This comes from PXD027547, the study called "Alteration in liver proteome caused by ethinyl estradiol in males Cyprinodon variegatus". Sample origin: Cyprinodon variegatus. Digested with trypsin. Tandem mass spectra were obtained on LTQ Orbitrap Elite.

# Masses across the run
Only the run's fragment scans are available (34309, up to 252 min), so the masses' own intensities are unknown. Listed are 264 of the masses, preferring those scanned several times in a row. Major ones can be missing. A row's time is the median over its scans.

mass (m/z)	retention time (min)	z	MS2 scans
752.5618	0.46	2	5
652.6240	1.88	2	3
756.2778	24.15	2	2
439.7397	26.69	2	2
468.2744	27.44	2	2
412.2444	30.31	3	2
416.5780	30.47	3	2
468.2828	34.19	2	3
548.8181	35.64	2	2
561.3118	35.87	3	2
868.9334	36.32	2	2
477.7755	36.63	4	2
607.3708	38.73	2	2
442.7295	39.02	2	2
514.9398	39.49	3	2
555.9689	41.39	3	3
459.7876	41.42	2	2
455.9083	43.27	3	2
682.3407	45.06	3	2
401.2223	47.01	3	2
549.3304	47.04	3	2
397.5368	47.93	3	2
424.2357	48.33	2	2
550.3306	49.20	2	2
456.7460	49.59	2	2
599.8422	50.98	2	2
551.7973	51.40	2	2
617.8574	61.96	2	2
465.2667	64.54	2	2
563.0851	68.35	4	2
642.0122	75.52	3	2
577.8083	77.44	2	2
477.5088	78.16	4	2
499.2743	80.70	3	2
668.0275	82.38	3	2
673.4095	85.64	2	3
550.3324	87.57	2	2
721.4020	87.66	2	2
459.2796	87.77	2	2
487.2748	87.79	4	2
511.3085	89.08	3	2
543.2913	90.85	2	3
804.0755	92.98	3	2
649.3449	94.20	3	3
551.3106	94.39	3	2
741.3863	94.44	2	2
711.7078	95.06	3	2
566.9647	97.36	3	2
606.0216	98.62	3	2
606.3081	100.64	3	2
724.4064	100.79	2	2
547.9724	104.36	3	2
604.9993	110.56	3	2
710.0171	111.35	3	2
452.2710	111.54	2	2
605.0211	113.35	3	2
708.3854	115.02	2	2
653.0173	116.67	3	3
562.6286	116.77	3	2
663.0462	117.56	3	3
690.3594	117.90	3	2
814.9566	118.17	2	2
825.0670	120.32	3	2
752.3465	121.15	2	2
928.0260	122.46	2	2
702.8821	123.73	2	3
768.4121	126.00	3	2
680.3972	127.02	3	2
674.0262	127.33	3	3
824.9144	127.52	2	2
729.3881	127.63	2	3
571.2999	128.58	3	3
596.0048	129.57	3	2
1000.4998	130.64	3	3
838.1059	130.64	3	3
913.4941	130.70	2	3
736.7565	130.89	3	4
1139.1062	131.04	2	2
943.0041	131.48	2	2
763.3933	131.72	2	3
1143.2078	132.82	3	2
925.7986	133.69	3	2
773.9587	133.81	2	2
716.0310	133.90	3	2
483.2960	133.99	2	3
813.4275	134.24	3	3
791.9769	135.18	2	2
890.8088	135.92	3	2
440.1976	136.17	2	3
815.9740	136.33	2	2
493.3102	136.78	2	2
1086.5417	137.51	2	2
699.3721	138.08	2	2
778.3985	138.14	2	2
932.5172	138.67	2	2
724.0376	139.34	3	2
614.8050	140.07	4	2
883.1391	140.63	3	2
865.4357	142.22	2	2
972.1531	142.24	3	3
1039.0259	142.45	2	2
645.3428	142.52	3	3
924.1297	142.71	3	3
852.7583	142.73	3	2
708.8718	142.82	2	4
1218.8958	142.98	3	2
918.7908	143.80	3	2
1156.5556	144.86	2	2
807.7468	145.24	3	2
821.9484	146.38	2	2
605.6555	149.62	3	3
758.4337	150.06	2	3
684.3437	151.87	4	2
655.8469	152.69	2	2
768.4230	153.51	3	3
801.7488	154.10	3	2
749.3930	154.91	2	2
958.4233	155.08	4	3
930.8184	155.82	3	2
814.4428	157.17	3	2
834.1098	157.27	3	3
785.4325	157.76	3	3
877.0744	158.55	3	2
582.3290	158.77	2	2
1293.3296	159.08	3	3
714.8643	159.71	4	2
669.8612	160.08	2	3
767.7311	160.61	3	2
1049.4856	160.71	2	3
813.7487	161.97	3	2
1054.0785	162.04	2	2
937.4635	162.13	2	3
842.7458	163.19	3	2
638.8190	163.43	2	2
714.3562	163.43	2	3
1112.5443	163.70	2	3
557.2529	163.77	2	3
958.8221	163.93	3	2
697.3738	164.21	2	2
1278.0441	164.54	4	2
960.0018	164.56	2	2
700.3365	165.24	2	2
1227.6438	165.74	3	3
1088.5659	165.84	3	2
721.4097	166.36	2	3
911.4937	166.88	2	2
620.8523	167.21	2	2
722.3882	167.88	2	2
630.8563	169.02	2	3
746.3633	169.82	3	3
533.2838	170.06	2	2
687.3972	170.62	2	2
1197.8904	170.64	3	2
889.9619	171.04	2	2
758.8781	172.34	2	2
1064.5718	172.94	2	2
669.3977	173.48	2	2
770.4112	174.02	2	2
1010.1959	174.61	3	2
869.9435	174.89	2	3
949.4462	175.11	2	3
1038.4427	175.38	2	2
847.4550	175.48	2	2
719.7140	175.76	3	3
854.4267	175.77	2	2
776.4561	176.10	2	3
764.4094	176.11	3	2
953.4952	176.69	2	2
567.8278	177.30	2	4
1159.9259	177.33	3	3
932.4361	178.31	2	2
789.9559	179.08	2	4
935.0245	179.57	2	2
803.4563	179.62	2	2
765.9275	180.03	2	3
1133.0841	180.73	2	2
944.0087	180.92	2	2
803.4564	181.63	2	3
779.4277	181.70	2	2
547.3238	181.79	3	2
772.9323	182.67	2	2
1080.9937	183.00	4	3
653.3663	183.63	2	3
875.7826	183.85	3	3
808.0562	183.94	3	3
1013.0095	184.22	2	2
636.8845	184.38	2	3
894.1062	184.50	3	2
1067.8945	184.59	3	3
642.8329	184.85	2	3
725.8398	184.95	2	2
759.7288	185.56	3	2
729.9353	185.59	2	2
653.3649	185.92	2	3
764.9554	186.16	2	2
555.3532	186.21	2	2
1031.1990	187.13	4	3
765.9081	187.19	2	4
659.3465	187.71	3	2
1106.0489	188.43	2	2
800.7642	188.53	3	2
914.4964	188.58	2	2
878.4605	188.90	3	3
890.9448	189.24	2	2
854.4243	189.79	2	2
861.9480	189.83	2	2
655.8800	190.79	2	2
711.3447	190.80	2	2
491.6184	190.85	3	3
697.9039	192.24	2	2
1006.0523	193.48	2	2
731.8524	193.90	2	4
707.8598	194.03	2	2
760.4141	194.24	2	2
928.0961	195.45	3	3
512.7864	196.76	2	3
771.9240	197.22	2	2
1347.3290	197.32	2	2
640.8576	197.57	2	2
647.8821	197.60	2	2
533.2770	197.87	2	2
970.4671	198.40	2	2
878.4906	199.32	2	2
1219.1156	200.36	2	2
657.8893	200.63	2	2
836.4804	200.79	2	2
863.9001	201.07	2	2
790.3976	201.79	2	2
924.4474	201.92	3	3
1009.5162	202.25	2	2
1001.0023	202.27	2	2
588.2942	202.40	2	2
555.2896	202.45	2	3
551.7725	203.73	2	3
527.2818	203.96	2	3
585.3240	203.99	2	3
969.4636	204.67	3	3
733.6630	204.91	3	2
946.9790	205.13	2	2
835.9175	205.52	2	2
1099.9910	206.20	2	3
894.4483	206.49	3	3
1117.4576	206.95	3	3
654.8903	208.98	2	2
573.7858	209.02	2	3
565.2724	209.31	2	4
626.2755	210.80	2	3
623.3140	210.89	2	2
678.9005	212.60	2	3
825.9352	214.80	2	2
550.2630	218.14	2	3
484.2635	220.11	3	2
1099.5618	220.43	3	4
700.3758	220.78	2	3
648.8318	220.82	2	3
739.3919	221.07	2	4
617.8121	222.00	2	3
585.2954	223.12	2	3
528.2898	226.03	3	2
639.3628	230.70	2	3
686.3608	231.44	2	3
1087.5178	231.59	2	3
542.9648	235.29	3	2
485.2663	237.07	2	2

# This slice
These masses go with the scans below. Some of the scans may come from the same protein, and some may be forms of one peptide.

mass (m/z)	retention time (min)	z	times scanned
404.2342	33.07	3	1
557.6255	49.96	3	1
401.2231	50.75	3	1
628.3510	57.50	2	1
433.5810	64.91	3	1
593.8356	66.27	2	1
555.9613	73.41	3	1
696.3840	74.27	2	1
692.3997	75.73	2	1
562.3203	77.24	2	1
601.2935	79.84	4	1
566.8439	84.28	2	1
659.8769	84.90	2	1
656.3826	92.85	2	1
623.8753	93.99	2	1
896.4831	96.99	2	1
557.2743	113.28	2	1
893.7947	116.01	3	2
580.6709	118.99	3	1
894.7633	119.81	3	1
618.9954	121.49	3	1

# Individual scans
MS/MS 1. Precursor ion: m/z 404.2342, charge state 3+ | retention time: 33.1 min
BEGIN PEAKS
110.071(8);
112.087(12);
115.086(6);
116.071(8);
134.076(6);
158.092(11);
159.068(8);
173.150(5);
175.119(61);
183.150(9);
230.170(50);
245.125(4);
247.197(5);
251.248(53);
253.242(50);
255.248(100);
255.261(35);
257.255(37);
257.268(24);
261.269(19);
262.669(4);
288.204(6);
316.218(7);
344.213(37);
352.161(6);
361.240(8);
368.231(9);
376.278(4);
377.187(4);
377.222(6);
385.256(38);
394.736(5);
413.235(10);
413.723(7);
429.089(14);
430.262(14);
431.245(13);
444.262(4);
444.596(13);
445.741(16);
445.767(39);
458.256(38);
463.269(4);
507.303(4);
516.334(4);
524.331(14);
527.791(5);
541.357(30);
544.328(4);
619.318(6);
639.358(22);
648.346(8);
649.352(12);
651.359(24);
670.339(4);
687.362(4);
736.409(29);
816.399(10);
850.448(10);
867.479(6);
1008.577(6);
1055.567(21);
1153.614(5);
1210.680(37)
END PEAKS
Sequence: (tmt)-NNPDRPIR
Confidence: 0.99
From: WD repeat domain 1 (A0A3Q2DVI0)
Marked peaks: 175.119 is y1, 230.170 is cleaved tag, 385.256 is y3, 458.256 is b2, 344.213 is b1, 1210.680 is precursor, 541.357 is y4, 736.409 is y6-NH3, 639.358 is y5-NH3, 524.331 is y4-NH3, 430.262 is a2, 112.087 is immonium R-NH3, 158.092 is y1-NH3, 850.448 is y7-NH3, 368.231 is y3-NH3, 316.218 is a1, 413.723 is b5²⁺, 377.222 is y6²⁺, 288.204 is y2, 867.479 is y7, 262.669 is y4-NH3²⁺, 670.339 is b4

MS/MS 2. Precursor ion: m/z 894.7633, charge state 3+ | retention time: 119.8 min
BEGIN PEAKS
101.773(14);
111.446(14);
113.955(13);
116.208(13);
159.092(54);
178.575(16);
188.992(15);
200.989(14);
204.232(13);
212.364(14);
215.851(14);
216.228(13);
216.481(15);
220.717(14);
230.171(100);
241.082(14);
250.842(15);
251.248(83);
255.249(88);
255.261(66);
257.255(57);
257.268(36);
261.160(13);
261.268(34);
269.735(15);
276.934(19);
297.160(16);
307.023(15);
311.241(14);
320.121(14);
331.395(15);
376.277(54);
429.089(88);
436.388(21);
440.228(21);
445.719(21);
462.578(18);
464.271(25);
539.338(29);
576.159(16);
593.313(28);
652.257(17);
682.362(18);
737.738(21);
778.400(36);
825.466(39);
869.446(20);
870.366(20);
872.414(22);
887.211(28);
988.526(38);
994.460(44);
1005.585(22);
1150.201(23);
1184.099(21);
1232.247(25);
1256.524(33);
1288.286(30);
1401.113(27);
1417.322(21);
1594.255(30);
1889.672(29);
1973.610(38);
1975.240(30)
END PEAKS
Sequence: (tmt)-SFEGQTDQQEEWYGTQYK(tmt)
Confidence: 0.90
From: Insulin-degrading enzyme (A0A3Q2FJJ0)
Marked peaks: 230.171 is cleaved tag, 376.277 is y1, 159.092 is immonium W, 994.460 is b7, 825.466 is y5, 988.526 is y6, 778.400 is b5, 539.338 is y2, 593.313 is b3, 464.271 is b2

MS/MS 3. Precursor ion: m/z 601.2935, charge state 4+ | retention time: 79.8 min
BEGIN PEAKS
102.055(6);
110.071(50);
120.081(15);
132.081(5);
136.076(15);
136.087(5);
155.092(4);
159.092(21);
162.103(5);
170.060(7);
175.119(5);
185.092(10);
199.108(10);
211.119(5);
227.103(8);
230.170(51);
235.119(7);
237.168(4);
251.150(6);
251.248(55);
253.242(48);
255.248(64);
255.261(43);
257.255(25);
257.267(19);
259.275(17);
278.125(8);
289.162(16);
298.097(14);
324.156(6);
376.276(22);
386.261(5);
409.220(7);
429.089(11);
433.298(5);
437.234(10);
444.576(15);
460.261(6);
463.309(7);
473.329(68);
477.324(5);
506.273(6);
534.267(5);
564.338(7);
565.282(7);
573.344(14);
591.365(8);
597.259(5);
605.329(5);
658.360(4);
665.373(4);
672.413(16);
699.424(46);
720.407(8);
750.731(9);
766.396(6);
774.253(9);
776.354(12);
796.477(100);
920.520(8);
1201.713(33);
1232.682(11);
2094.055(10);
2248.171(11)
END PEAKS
Sequence: WLHC(cam)MTEDPPTTHPPEPK(tmt)
Confidence: 0.90
From: NADH dehydrogenase [ubiquinone] 1 alpha subcomplex subunit 12 (A0A3Q2D3J7)
Marked peaks: 796.477 is y5, 473.329 is y2, 230.170 is cleaved tag, 110.071 is immonium H, 699.424 is y4, 376.276 is y1, 159.092 is immonium W, 1232.682 is y9, 437.234 is b3, 102.055 is immonium E, 324.156 is internal-PPE, 534.267 is internal-PPTTH, 597.259 is b4, 237.168 is y2²⁺, 665.373 is y10²⁺

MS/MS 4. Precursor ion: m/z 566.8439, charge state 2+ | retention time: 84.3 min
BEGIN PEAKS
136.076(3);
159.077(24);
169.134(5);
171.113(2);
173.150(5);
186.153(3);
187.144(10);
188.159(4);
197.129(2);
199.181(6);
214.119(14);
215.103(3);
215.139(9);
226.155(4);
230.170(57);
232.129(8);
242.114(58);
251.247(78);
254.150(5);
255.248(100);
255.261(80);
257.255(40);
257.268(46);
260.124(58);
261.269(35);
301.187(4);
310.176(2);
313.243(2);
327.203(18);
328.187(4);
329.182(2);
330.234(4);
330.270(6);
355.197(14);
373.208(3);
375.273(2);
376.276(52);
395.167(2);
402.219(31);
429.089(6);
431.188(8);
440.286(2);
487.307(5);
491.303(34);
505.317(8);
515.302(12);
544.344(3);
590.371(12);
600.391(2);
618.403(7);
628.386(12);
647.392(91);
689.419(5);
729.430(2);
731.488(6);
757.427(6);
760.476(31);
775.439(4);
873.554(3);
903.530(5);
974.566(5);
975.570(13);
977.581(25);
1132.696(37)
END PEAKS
Sequence: TGTLIGVDK(tmt)
Confidence: 0.99
From: NADH dehydrogenase [ubiquinone] 1 alpha subcomplex subunit 12 (A0A3Q2D3J7)
Marked peaks: 647.392 is y4, 242.114 is b3-H2O, 260.124 is b3, 230.170 is cleaved tag, 376.276 is y1, 491.303 is y2, 760.476 is y5, 159.077 is b2, 355.197 is b4-H2O, 590.371 is y3, 232.129 is a3, 373.208 is b4, 873.554 is y6

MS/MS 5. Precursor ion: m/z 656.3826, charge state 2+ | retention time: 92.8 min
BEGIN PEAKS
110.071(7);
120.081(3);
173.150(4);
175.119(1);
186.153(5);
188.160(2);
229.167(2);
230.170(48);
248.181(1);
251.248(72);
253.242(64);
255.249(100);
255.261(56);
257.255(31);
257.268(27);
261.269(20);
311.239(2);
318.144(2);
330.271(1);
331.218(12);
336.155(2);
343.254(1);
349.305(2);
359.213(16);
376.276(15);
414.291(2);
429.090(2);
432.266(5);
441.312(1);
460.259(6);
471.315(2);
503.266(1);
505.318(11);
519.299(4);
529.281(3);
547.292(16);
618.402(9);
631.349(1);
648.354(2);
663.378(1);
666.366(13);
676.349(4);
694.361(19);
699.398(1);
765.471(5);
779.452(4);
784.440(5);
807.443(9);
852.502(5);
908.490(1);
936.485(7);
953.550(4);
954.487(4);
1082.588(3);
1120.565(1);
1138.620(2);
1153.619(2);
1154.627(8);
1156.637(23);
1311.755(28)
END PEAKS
Sequence: (tmt)-ETSFIEK(tmt)
Confidence: 0.99
From: NADPH--cytochrome P450 reductase (POR, A0A3Q2CN51)
Marked peaks: 230.170 is cleaved tag, 1311.755 is precursor, 694.361 is b4, 547.292 is b3, 359.213 is b1, 376.276 is y1, 666.366 is a4, 331.218 is a1, 505.318 is y2, 807.443 is b5, 618.402 is y3, 936.485 is b6, 460.259 is b2, 765.471 is y4, 852.502 is y5, 432.266 is a2, 519.299 is a3, 676.349 is b4-H2O, 953.550 is y6, 779.452 is a5, 529.281 is b3-H2O, 120.081 is immonium F, 318.144 is internal-TSF-H2O, 336.155 is internal-TSF, 908.490 is a6

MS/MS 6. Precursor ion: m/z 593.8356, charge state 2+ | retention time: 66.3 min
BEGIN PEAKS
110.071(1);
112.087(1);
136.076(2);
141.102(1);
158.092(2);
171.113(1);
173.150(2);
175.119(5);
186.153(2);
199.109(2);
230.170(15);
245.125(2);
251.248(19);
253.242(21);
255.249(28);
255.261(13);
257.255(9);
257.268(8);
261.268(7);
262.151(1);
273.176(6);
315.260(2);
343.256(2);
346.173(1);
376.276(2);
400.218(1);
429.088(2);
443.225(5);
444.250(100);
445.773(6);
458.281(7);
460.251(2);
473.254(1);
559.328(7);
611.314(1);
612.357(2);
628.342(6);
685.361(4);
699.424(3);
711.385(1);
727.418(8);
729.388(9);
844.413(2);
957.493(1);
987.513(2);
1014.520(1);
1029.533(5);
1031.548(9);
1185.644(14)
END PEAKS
Sequence: (tmt)-LDTPAPTSR
Confidence: 0.99
From: NADPH--cytochrome P450 reductase (POR, A0A3Q2CN51)
Marked peaks: 230.170 is cleaved tag, 729.388 is y7, 727.418 is b5, 458.281 is b2, 559.328 is b3, 628.342 is y6, 175.119 is y1, 443.225 is y4-NH3, 699.424 is a5, 315.260 is a1, 460.251 is y4, 158.092 is y1-NH3, 844.413 is y8, 343.256 is b1, 245.125 is y2-NH3, 346.173 is y3-NH3, 262.151 is y2, 611.314 is y6-NH3, 112.087 is immonium R-NH3, 711.385 is y7-H2O

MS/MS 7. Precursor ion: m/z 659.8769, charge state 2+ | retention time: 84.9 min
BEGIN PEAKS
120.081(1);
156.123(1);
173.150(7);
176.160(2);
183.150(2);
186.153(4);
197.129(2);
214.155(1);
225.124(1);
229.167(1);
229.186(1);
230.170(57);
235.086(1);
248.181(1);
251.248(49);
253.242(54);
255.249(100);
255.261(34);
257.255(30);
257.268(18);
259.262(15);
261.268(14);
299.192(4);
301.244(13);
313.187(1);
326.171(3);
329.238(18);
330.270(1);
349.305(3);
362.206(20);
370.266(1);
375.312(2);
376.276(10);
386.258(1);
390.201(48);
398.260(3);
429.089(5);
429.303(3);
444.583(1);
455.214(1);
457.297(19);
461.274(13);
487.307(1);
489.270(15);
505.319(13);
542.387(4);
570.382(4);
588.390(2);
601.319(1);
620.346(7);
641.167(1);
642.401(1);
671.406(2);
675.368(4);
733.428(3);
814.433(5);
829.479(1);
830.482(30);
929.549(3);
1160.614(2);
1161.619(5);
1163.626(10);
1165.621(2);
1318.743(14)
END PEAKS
Sequence: (tmt)-C(cam)VPLDEK(tmt)
Confidence: 0.99
From: Arylsulfatase B (A0A3Q2CYZ2)
Marked peaks: 230.170 is cleaved tag, 390.201 is b1, 830.482 is y5, 362.206 is a1, 489.270 is b2, 1318.743 is precursor, 461.274 is a2, 505.319 is y2, 376.276 is y1, 620.346 is y3, 814.433 is b5, 733.428 is y4, 326.171 is internal-PLD, 929.549 is y6, 487.307 is y2-H2O, 455.214 is internal-PLDE

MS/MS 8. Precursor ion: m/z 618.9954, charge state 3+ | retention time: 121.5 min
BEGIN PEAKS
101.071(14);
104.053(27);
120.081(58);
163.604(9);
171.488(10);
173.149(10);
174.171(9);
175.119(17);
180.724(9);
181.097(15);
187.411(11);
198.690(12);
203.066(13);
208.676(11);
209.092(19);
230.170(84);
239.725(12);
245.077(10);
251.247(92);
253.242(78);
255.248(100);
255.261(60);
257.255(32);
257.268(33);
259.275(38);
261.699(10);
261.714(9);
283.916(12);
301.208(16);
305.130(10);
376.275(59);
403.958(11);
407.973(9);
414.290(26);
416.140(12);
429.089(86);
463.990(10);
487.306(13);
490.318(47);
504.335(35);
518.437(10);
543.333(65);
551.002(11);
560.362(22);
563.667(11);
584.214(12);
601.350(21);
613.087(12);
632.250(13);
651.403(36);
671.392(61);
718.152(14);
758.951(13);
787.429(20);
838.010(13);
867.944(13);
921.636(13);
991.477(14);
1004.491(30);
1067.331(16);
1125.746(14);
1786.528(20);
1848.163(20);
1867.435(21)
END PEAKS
Sequence: (tmt)-ALEQMSDEAFQK(tmt)
Confidence: 0.99
From: Insulin-degrading enzyme (A0A3Q2FJJ0)
Marked peaks: 230.170 is cleaved tag, 543.333 is b3, 671.392 is b4, 376.275 is y1, 120.081 is immonium F, 651.403 is y3, 504.335 is y2, 1004.491 is b7, 104.053 is immonium M, 414.290 is b2, 301.208 is b1, 101.071 is immonium Q, 487.306 is y2-NH3

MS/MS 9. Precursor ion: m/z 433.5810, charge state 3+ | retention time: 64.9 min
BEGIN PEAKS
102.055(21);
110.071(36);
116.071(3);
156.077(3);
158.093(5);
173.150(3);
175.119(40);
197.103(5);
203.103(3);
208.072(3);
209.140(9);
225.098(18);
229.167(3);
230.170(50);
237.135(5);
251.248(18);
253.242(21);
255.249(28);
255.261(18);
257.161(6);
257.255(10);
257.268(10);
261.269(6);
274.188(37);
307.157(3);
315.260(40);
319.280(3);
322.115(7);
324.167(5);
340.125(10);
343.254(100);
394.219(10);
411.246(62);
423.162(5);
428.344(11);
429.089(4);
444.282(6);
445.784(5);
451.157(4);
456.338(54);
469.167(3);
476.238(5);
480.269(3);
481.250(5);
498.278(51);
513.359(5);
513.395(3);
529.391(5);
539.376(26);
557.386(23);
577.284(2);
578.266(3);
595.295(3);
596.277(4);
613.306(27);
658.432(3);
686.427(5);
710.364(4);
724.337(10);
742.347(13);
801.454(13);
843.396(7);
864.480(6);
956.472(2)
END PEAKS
Sequence: (tmt)-LLTEDSHVR
Confidence: 0.99
From: 3-keto-steroid reductase/17-beta-hydroxysteroid dehydrogenase 7 (HSD17B7, A0A3Q2GEM3)
Marked peaks: 343.254 is b1, 411.246 is y3, 456.338 is b2, 498.278 is y4, 230.170 is cleaved tag, 175.119 is y1, 315.260 is a1, 274.188 is y2, 110.071 is immonium H, 613.306 is y5, 539.376 is b3-H2O, 557.386 is b3, 102.055 is immonium E, 225.098 is internal-SH, 742.347 is y6, 801.454 is b5, 428.344 is a2, 724.337 is y6-H2O, 340.125 is internal-DSH, 394.219 is y3-NH3, 209.140 is internal-HV-CO, 843.396 is y7, 322.115 is internal-DSH-H2O, 257.161 is y2-NH3, 481.250 is y4-NH3, 686.427 is b4, 197.103 is internal-SH-CO, 529.391 is a3, 237.135 is internal-HV, 158.093 is y1-NH3, 324.167 is internal-SHV, 596.277 is y5-NH3, 658.432 is a4, 480.269 is y4-H2O, 469.167 is internal-EDSH, 595.295 is y5-H2O, 307.157 is y5²⁺, 956.472 is y8

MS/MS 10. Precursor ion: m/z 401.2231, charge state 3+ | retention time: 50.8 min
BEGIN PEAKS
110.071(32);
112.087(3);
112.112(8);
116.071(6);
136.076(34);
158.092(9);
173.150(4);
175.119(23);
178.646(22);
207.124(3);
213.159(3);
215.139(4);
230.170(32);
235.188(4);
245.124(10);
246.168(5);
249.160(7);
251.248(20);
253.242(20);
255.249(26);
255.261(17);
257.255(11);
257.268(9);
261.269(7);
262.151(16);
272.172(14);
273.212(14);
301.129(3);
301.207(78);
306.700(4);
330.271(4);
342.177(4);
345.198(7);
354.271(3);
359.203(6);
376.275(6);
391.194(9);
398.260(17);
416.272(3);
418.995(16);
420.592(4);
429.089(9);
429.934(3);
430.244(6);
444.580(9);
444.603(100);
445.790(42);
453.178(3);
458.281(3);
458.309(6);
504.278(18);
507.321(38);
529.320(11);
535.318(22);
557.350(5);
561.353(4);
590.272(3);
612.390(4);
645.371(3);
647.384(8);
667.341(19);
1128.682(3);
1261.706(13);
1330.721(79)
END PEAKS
Sequence: (tmt)-APHYLESR
Confidence: 0.98
From: Insulin-degrading enzyme (A0A3Q2FJJ0)
Marked peaks: 301.207 is b1, 507.321 is a3, 136.076 is immonium Y, 110.071 is immonium H, 230.170 is cleaved tag, 175.119 is y1, 535.318 is b3, 667.341 is y5, 504.278 is y4, 398.260 is b2, 262.151 is y2, 273.212 is a1, 245.124 is y2-NH3, 158.092 is y1-NH3, 391.194 is y3, 112.087 is immonium R-NH3

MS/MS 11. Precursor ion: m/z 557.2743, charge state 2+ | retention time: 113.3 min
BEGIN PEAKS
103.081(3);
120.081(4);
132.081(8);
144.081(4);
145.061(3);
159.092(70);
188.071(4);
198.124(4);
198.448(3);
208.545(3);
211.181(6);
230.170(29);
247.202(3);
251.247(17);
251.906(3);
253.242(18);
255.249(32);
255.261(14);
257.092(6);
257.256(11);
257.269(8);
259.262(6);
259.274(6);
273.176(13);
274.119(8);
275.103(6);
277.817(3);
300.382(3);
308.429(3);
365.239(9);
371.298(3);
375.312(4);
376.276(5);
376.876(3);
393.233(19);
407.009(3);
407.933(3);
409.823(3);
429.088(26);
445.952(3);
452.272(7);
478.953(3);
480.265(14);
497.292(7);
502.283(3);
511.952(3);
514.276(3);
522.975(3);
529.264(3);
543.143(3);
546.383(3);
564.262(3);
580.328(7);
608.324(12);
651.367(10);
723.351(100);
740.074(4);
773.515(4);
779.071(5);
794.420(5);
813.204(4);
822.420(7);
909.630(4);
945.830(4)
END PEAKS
Sequence: (tmt)-YSQDVWS
Confidence: 0.50
From: NADPH--cytochrome P450 reductase (POR, A0A3Q2CN51), if the peptide is right
Marked peaks: 723.351 is b4, 159.092 is immonium W, 230.170 is cleaved tag, 393.233 is b1, 480.265 is b2, 608.324 is b3, 365.239 is a1, 274.119 is y2-H2O, 452.272 is a2, 822.420 is b5, 580.328 is a3, 794.420 is a5

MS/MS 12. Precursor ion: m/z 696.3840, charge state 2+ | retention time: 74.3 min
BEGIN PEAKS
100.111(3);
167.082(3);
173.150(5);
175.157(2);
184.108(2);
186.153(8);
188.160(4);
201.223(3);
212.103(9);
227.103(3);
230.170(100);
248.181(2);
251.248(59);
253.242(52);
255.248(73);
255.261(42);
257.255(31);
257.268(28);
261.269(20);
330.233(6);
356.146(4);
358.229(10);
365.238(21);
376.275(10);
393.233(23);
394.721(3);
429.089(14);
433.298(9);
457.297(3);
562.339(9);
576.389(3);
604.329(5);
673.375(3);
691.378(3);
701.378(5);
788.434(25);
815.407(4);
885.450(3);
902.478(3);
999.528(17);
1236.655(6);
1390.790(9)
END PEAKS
Sequence: (tmt)-YPNPEEGK(tmt)
Confidence: 0.99
From: Phosphoglucomutase 2 (A0A3Q2G2J3)
Marked peaks: 230.170 is cleaved tag, 788.434 is y5, 393.233 is b1, 365.238 is a1, 999.528 is y7, 376.275 is y1, 562.339 is y3, 433.298 is y2, 604.329 is b3, 701.378 is b4, 356.146 is internal-PEE, 691.378 is y4, 673.375 is y4-H2O, 885.450 is y6-NH3, 902.478 is y6, 394.721 is y5²⁺

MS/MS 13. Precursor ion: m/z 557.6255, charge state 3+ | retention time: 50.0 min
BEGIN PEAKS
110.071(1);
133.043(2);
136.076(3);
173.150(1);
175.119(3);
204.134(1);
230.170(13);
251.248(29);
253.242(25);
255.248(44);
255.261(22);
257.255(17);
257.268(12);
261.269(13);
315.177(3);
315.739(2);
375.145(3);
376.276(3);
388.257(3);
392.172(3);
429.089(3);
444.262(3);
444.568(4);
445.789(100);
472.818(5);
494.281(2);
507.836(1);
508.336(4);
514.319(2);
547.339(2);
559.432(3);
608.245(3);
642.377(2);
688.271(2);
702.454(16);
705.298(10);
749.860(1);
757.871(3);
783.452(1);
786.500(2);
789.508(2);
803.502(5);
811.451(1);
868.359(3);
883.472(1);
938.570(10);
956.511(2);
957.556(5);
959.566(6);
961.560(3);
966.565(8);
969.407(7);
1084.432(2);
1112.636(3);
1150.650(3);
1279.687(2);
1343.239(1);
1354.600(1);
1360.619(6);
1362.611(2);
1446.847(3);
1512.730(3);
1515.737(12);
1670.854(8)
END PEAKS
Sequence: (tmt)-K(tmt)DTYPSEC(cam)GR
Confidence: 0.99
From: Phosphoglucomutase 2 (A0A3Q2G2J3)
Marked peaks: 702.454 is b2, 230.170 is cleaved tag, 705.298 is y6, 938.570 is a4, 1670.854 is precursor, 966.565 is b4, 969.407 is y8, 803.502 is b3, 175.119 is y1, 136.076 is immonium Y, 868.359 is y7, 608.245 is y5, 375.145 is y3-NH3, 392.172 is y3, 559.432 is a1, 1150.650 is b6, 133.043 is immonium C(cam), 688.271 is y6-NH3, 1279.687 is b7, 1084.432 is y9

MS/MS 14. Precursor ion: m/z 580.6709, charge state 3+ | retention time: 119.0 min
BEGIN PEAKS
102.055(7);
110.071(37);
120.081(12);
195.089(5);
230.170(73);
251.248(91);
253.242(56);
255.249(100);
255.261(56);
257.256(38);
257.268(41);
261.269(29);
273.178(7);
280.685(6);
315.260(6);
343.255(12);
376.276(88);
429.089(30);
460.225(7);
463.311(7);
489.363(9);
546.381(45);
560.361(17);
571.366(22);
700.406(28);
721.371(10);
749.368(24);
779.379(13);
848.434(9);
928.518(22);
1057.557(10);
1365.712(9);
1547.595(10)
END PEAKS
Sequence: (tmt)-ILDEIDEHGIK(tmt)
Confidence: 0.99
From: Septin 2 (A0A3Q2CMR7)
Marked peaks: 376.276 is y1, 230.170 is cleaved tag, 546.381 is y3, 110.071 is immonium H, 700.406 is b4, 928.518 is b6, 571.366 is b3, 343.255 is b1, 1057.557 is b7, 489.363 is y2, 102.055 is immonium E, 315.260 is a1

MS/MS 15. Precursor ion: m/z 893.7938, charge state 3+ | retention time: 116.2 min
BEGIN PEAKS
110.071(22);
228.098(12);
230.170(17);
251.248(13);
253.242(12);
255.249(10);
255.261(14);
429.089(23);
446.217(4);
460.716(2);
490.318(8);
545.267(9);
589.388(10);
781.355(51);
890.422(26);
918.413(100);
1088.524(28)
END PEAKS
Sequence: (tmt)-YESGDHVAVFPTNDSELVNK(tmt)
Confidence: 0.90
From: NADPH--cytochrome P450 reductase (POR, A0A3Q2CN51)
Marked peaks: 918.413 is b6, 781.355 is b5, 1088.524 is b8, 890.422 is a6, 110.071 is immonium H, 230.170 is cleaved tag, 589.388 is y3, 490.318 is y2

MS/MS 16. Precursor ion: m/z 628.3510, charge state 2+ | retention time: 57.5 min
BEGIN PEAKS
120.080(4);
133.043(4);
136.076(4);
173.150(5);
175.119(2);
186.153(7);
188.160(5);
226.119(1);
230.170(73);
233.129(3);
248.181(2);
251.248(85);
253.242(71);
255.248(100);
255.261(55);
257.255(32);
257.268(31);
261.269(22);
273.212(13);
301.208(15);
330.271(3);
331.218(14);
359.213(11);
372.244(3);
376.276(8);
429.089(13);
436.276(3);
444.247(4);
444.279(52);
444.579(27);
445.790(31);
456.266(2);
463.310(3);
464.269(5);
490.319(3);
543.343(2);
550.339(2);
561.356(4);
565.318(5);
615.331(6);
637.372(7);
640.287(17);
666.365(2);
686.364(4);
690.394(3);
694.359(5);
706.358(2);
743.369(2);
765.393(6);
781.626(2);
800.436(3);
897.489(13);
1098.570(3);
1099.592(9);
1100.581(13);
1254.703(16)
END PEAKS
Sequence: (tmt)-EPYSSSK(tmt)
Confidence: 0.90
From: 3-keto-steroid reductase/17-beta-hydroxysteroid dehydrogenase 7 (HSD17B7, A0A3Q2GEM3)
Marked peaks: 230.170 is cleaved tag, 331.218 is a1, 897.489 is y6, 359.213 is b1, 376.276 is y1, 637.372 is y4, 136.076 is immonium Y, 463.310 is y2, 800.436 is y5, 550.339 is y3, 456.266 is b2, 706.358 is b4

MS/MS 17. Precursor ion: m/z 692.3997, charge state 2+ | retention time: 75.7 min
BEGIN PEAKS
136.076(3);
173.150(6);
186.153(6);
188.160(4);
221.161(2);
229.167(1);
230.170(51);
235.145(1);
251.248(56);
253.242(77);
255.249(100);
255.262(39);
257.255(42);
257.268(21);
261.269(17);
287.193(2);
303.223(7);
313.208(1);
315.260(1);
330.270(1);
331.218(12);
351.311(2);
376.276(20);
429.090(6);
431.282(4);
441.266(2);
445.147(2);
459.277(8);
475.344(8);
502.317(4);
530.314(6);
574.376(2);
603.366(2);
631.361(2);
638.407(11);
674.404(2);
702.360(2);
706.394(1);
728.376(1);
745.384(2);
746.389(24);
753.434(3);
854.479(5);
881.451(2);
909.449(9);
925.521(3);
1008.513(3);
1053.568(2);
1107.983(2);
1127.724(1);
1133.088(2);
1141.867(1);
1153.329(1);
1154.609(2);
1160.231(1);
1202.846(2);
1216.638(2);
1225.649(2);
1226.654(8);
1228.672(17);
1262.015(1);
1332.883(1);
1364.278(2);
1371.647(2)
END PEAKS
Sequence: (tmt)-TQATDYVK(tmt)
Confidence: 0.99
From: NADPH--cytochrome P450 reductase (POR, A0A3Q2CN51)
Marked peaks: 230.170 is cleaved tag, 746.389 is b5, 376.276 is y1, 331.218 is b1, 638.407 is y3, 909.449 is b6, 459.277 is b2, 475.344 is y2, 303.223 is a1, 530.314 is b3, 854.479 is y5, 431.282 is a2, 502.317 is a3, 1008.513 is b7, 925.521 is y6, 136.076 is immonium Y, 753.434 is y4, 631.361 is b4, 603.366 is a4, 881.451 is a6, 1053.568 is y7, 441.266 is b2-H2O, 728.376 is b5-H2O

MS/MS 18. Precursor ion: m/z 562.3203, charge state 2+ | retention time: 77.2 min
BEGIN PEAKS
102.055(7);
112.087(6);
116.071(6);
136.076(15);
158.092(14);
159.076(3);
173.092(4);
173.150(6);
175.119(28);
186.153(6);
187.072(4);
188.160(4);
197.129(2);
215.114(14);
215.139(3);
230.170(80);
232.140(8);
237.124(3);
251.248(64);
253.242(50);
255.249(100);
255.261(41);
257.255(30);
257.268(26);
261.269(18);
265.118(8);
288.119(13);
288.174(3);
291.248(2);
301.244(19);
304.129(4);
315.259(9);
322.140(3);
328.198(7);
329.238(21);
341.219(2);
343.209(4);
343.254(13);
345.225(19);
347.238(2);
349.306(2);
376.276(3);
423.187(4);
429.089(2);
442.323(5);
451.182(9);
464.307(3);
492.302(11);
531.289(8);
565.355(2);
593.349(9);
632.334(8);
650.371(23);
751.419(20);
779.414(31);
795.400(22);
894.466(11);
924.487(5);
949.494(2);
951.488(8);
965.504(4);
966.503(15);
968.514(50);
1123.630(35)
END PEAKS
Sequence: (tmt)-VYTGEIGR
Confidence: 0.99
From: NADPH--cytochrome P450 reductase (POR, A0A3Q2CN51)
Marked peaks: 230.170 is cleaved tag, 1123.630 is precursor, 779.414 is b5, 175.119 is y1, 650.371 is b4, 795.400 is y7, 329.238 is b1, 751.419 is a5, 301.244 is a1, 345.225 is y3, 136.076 is immonium Y, 158.092 is y1-NH3, 215.114 is y2-NH3, 288.119 is internal-TGE, 492.302 is b2, 593.349 is b3, 451.182 is internal-YTGE, 632.334 is y6, 531.289 is y5, 232.140 is y2, 328.198 is y3-NH3, 102.055 is immonium E, 112.087 is immonium R-NH3, 304.129 is internal-YTG-H2O, 464.307 is a2, 322.140 is internal-YTG, 565.355 is a3

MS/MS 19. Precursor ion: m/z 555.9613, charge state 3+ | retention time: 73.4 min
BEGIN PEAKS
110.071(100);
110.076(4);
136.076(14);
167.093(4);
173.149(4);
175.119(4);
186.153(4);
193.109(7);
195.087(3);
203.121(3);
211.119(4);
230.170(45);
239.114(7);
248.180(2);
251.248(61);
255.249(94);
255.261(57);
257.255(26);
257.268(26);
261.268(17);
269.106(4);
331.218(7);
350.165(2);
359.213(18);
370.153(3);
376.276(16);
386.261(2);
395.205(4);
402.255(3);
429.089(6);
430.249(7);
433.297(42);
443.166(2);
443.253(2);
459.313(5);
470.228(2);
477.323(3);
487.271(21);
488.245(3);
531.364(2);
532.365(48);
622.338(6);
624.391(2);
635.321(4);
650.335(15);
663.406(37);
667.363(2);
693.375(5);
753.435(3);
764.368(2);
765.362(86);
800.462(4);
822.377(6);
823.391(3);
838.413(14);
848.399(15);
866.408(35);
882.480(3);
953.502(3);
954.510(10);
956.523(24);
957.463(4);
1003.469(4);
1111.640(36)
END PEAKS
Sequence: (tmt)-EAGYDTHMVGK(tmt)
Confidence: 0.99
From: Arylsulfatase B (A0A3Q2CYZ2)
Marked peaks: 110.071 is immonium H, 765.362 is b5, 532.365 is y3, 230.170 is cleaved tag, 433.297 is y2, 663.406 is y4, 866.408 is b6, 487.271 is b3, 359.213 is b1, 376.276 is y1, 848.399 is b6-H2O, 650.335 is b4, 838.413 is a6, 136.076 is immonium Y, 430.249 is b2, 239.114 is internal-TH, 331.218 is a1, 622.338 is a4, 269.106 is internal-HM, 211.119 is internal-TH-CO, 1003.469 is b7, 800.462 is y5, 402.255 is a2, 370.153 is internal-THM

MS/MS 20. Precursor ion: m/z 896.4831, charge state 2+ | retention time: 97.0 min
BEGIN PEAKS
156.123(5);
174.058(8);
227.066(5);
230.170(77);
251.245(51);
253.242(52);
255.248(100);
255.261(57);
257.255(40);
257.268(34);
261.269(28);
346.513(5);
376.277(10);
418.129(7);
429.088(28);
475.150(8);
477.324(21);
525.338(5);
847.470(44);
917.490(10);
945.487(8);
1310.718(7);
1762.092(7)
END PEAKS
Sequence: (ac)-MEDGLK(tmt)PTGDTK(tmt)
Confidence: 0.99
From: Phosphoglucomutase 2 (A0A3Q2G2J3)
Marked peaks: 230.170 is cleaved tag, 847.470 is y6, 477.324 is y2, 376.277 is y1, 945.487 is b6, 475.150 is b4, 174.058 is b1, 418.129 is b3

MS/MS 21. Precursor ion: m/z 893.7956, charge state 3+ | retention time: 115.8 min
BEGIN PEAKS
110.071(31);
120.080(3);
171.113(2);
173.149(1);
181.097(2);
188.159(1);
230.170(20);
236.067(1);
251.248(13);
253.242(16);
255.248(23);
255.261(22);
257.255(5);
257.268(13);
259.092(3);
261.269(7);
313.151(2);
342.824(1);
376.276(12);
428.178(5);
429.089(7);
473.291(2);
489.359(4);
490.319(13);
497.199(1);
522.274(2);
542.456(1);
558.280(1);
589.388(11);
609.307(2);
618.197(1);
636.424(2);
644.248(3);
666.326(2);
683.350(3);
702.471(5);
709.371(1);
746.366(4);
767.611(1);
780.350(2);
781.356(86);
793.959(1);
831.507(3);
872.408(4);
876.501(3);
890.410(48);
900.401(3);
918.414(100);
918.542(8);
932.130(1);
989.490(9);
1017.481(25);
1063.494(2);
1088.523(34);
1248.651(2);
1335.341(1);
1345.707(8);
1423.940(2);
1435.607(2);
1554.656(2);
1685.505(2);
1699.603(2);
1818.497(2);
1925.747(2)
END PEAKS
Same precursor as scan 15 and at about the same time. Shared peaks include scan 15's b5, b6, b8, y2 and y3.
Sequence: (tmt)-YESGDHVAVFPTNDSELVNK(tmt)
Confidence: 0.99
From: NADPH--cytochrome P450 reductase (POR, A0A3Q2CN51)
Marked peaks: 918.414 is b6, 781.356 is b5, 1088.523 is b8, 110.071 is immonium H, 1017.481 is b7, 230.170 is cleaved tag, 490.319 is y2, 376.276 is y1, 589.388 is y3, 989.490 is a7, 1345.707 is y10, 918.542 is y6, 702.471 is y4, 428.178 is internal-PTND, 872.408 is b14-H2O²⁺, 900.401 is b6-H2O, 120.080 is immonium F, 831.507 is y5, 644.248 is internal-PTNDSE, 666.326 is b4, 313.151 is internal-PTN, 522.274 is b2, 1248.651 is y9, 171.113 is internal-VA, 473.291 is y2-NH3, 609.307 is b3

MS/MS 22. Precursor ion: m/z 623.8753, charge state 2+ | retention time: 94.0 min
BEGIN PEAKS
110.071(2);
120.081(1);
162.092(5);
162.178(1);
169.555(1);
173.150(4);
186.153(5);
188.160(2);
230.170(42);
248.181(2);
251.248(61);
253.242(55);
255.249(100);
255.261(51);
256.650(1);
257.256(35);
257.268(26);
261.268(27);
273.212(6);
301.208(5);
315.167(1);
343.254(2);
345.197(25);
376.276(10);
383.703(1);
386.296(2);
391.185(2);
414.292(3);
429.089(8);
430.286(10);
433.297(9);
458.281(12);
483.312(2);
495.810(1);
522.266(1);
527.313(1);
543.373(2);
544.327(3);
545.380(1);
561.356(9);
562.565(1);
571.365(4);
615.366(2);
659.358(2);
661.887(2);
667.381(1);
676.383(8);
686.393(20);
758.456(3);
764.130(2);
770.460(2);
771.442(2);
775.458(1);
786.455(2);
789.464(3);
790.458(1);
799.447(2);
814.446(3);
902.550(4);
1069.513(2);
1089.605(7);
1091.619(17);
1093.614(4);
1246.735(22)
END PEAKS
Sequence: (tmt)-DLLDQGK(tmt)
Confidence: 0.90
From: Phosphoglucomutase 2 (A0A3Q2G2J3)
Marked peaks: 230.170 is cleaved tag, 345.197 is b1, 1246.735 is precursor, 686.393 is b4, 458.281 is b2, 376.276 is y1, 430.286 is a2, 433.297 is y2, 561.356 is y3, 676.383 is y4, 902.550 is y6, 571.365 is b3, 814.446 is b5, 544.327 is y3-NH3, 789.464 is y5, 615.366 is precursor-NH3²⁺, 786.455 is a5, 659.358 is y4-NH3, 543.373 is a3

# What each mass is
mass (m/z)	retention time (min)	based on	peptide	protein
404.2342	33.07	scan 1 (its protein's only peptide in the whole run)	(tmt)-NNPDRPIR	WD repeat domain 1 (A0A3Q2DVI0) (rests on one peptide)
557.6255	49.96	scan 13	(tmt)-K(tmt)DTYPSEC(cam)GR	Phosphoglucomutase 2 (A0A3Q2G2J3)
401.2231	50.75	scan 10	(tmt)-APHYLESR	Insulin-degrading enzyme (A0A3Q2FJJ0)
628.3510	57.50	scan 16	(tmt)-EPYSSSK(tmt)	HSD17B7
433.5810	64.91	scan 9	(tmt)-LLTEDSHVR	HSD17B7
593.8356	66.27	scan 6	(tmt)-LDTPAPTSR	POR
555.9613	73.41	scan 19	(tmt)-EAGYDTHMVGK(tmt)	Arylsulfatase B (A0A3Q2CYZ2)
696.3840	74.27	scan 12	(tmt)-YPNPEEGK(tmt)	Phosphoglucomutase 2 (A0A3Q2G2J3)
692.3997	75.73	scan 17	(tmt)-TQATDYVK(tmt)	POR
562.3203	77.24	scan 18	(tmt)-VYTGEIGR	POR
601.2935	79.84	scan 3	WLHC(cam)MTEDPPTTHPPEPK(tmt)	NADH dehydrogenase [ubiquinone] 1 alpha subcomplex subunit 12 (A0A3Q2D3J7)
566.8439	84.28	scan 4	TGTLIGVDK(tmt)	NADH dehydrogenase [ubiquinone] 1 alpha subcomplex subunit 12 (A0A3Q2D3J7)
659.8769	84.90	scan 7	(tmt)-C(cam)VPLDEK(tmt)	Arylsulfatase B (A0A3Q2CYZ2)
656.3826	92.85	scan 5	(tmt)-ETSFIEK(tmt)	POR
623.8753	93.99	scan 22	(tmt)-DLLDQGK(tmt)	Phosphoglucomutase 2 (A0A3Q2G2J3)
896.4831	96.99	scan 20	(ac)-MEDGLK(tmt)PTGDTK(tmt)	Phosphoglucomutase 2 (A0A3Q2G2J3)
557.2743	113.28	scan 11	(tmt)-YSQDVWS (uncertain)	POR, if the peptide is right
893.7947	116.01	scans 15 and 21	(tmt)-YESGDHVAVFPTNDSELVNK(tmt)	POR
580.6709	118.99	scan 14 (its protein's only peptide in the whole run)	(tmt)-ILDEIDEHGIK(tmt)	Septin 2 (A0A3Q2CMR7) (rests on one peptide)
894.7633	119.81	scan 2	(tmt)-SFEGQTDQQEEWYGTQYK(tmt)	Insulin-degrading enzyme (A0A3Q2FJJ0)
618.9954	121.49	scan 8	(tmt)-ALEQMSDEAFQK(tmt)	Insulin-degrading enzyme (A0A3Q2FJJ0)

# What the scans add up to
- Scans 2, 8 and 10: 3 peptides of Insulin-degrading enzyme (A0A3Q2FJJ0). These scans cover residues 443-460, 778-785 and 796-807 of its 942 residues.
- Scans 3 and 4: 2 peptides of NADH dehydrogenase [ubiquinone] 1 alpha subcomplex subunit 12 (A0A3Q2D3J7). These scans cover residues 36-44 and 91-108 of its 147 residues.
- Scans 5, 6, 15, 17, 18 and 21: 5 peptides of NADPH--cytochrome P450 reductase (POR, A0A3Q2CN51). These scans cover residues 57-72, 259-266, 315-334 and 655-662 of its 676 residues. Scan 11 may belong here too.
- Scans 7 and 19: 2 peptides of Arylsulfatase B (A0A3Q2CYZ2). These scans cover residues 108-114 and 122-132 of its 523 residues.
- Scans 9 and 16: 2 peptides of 3-keto-steroid reductase/17-beta-hydroxysteroid dehydrogenase 7 (HSD17B7, A0A3Q2GEM3). These scans cover residues 22-30 and 191-197 of its 345 residues.
- Scans 12, 13, 20 and 22: 4 peptides of Phosphoglucomutase 2 (A0A3Q2G2J3). These scans cover residues 1-12, 291-298, 409-415 and 502-511 of its 611 residues.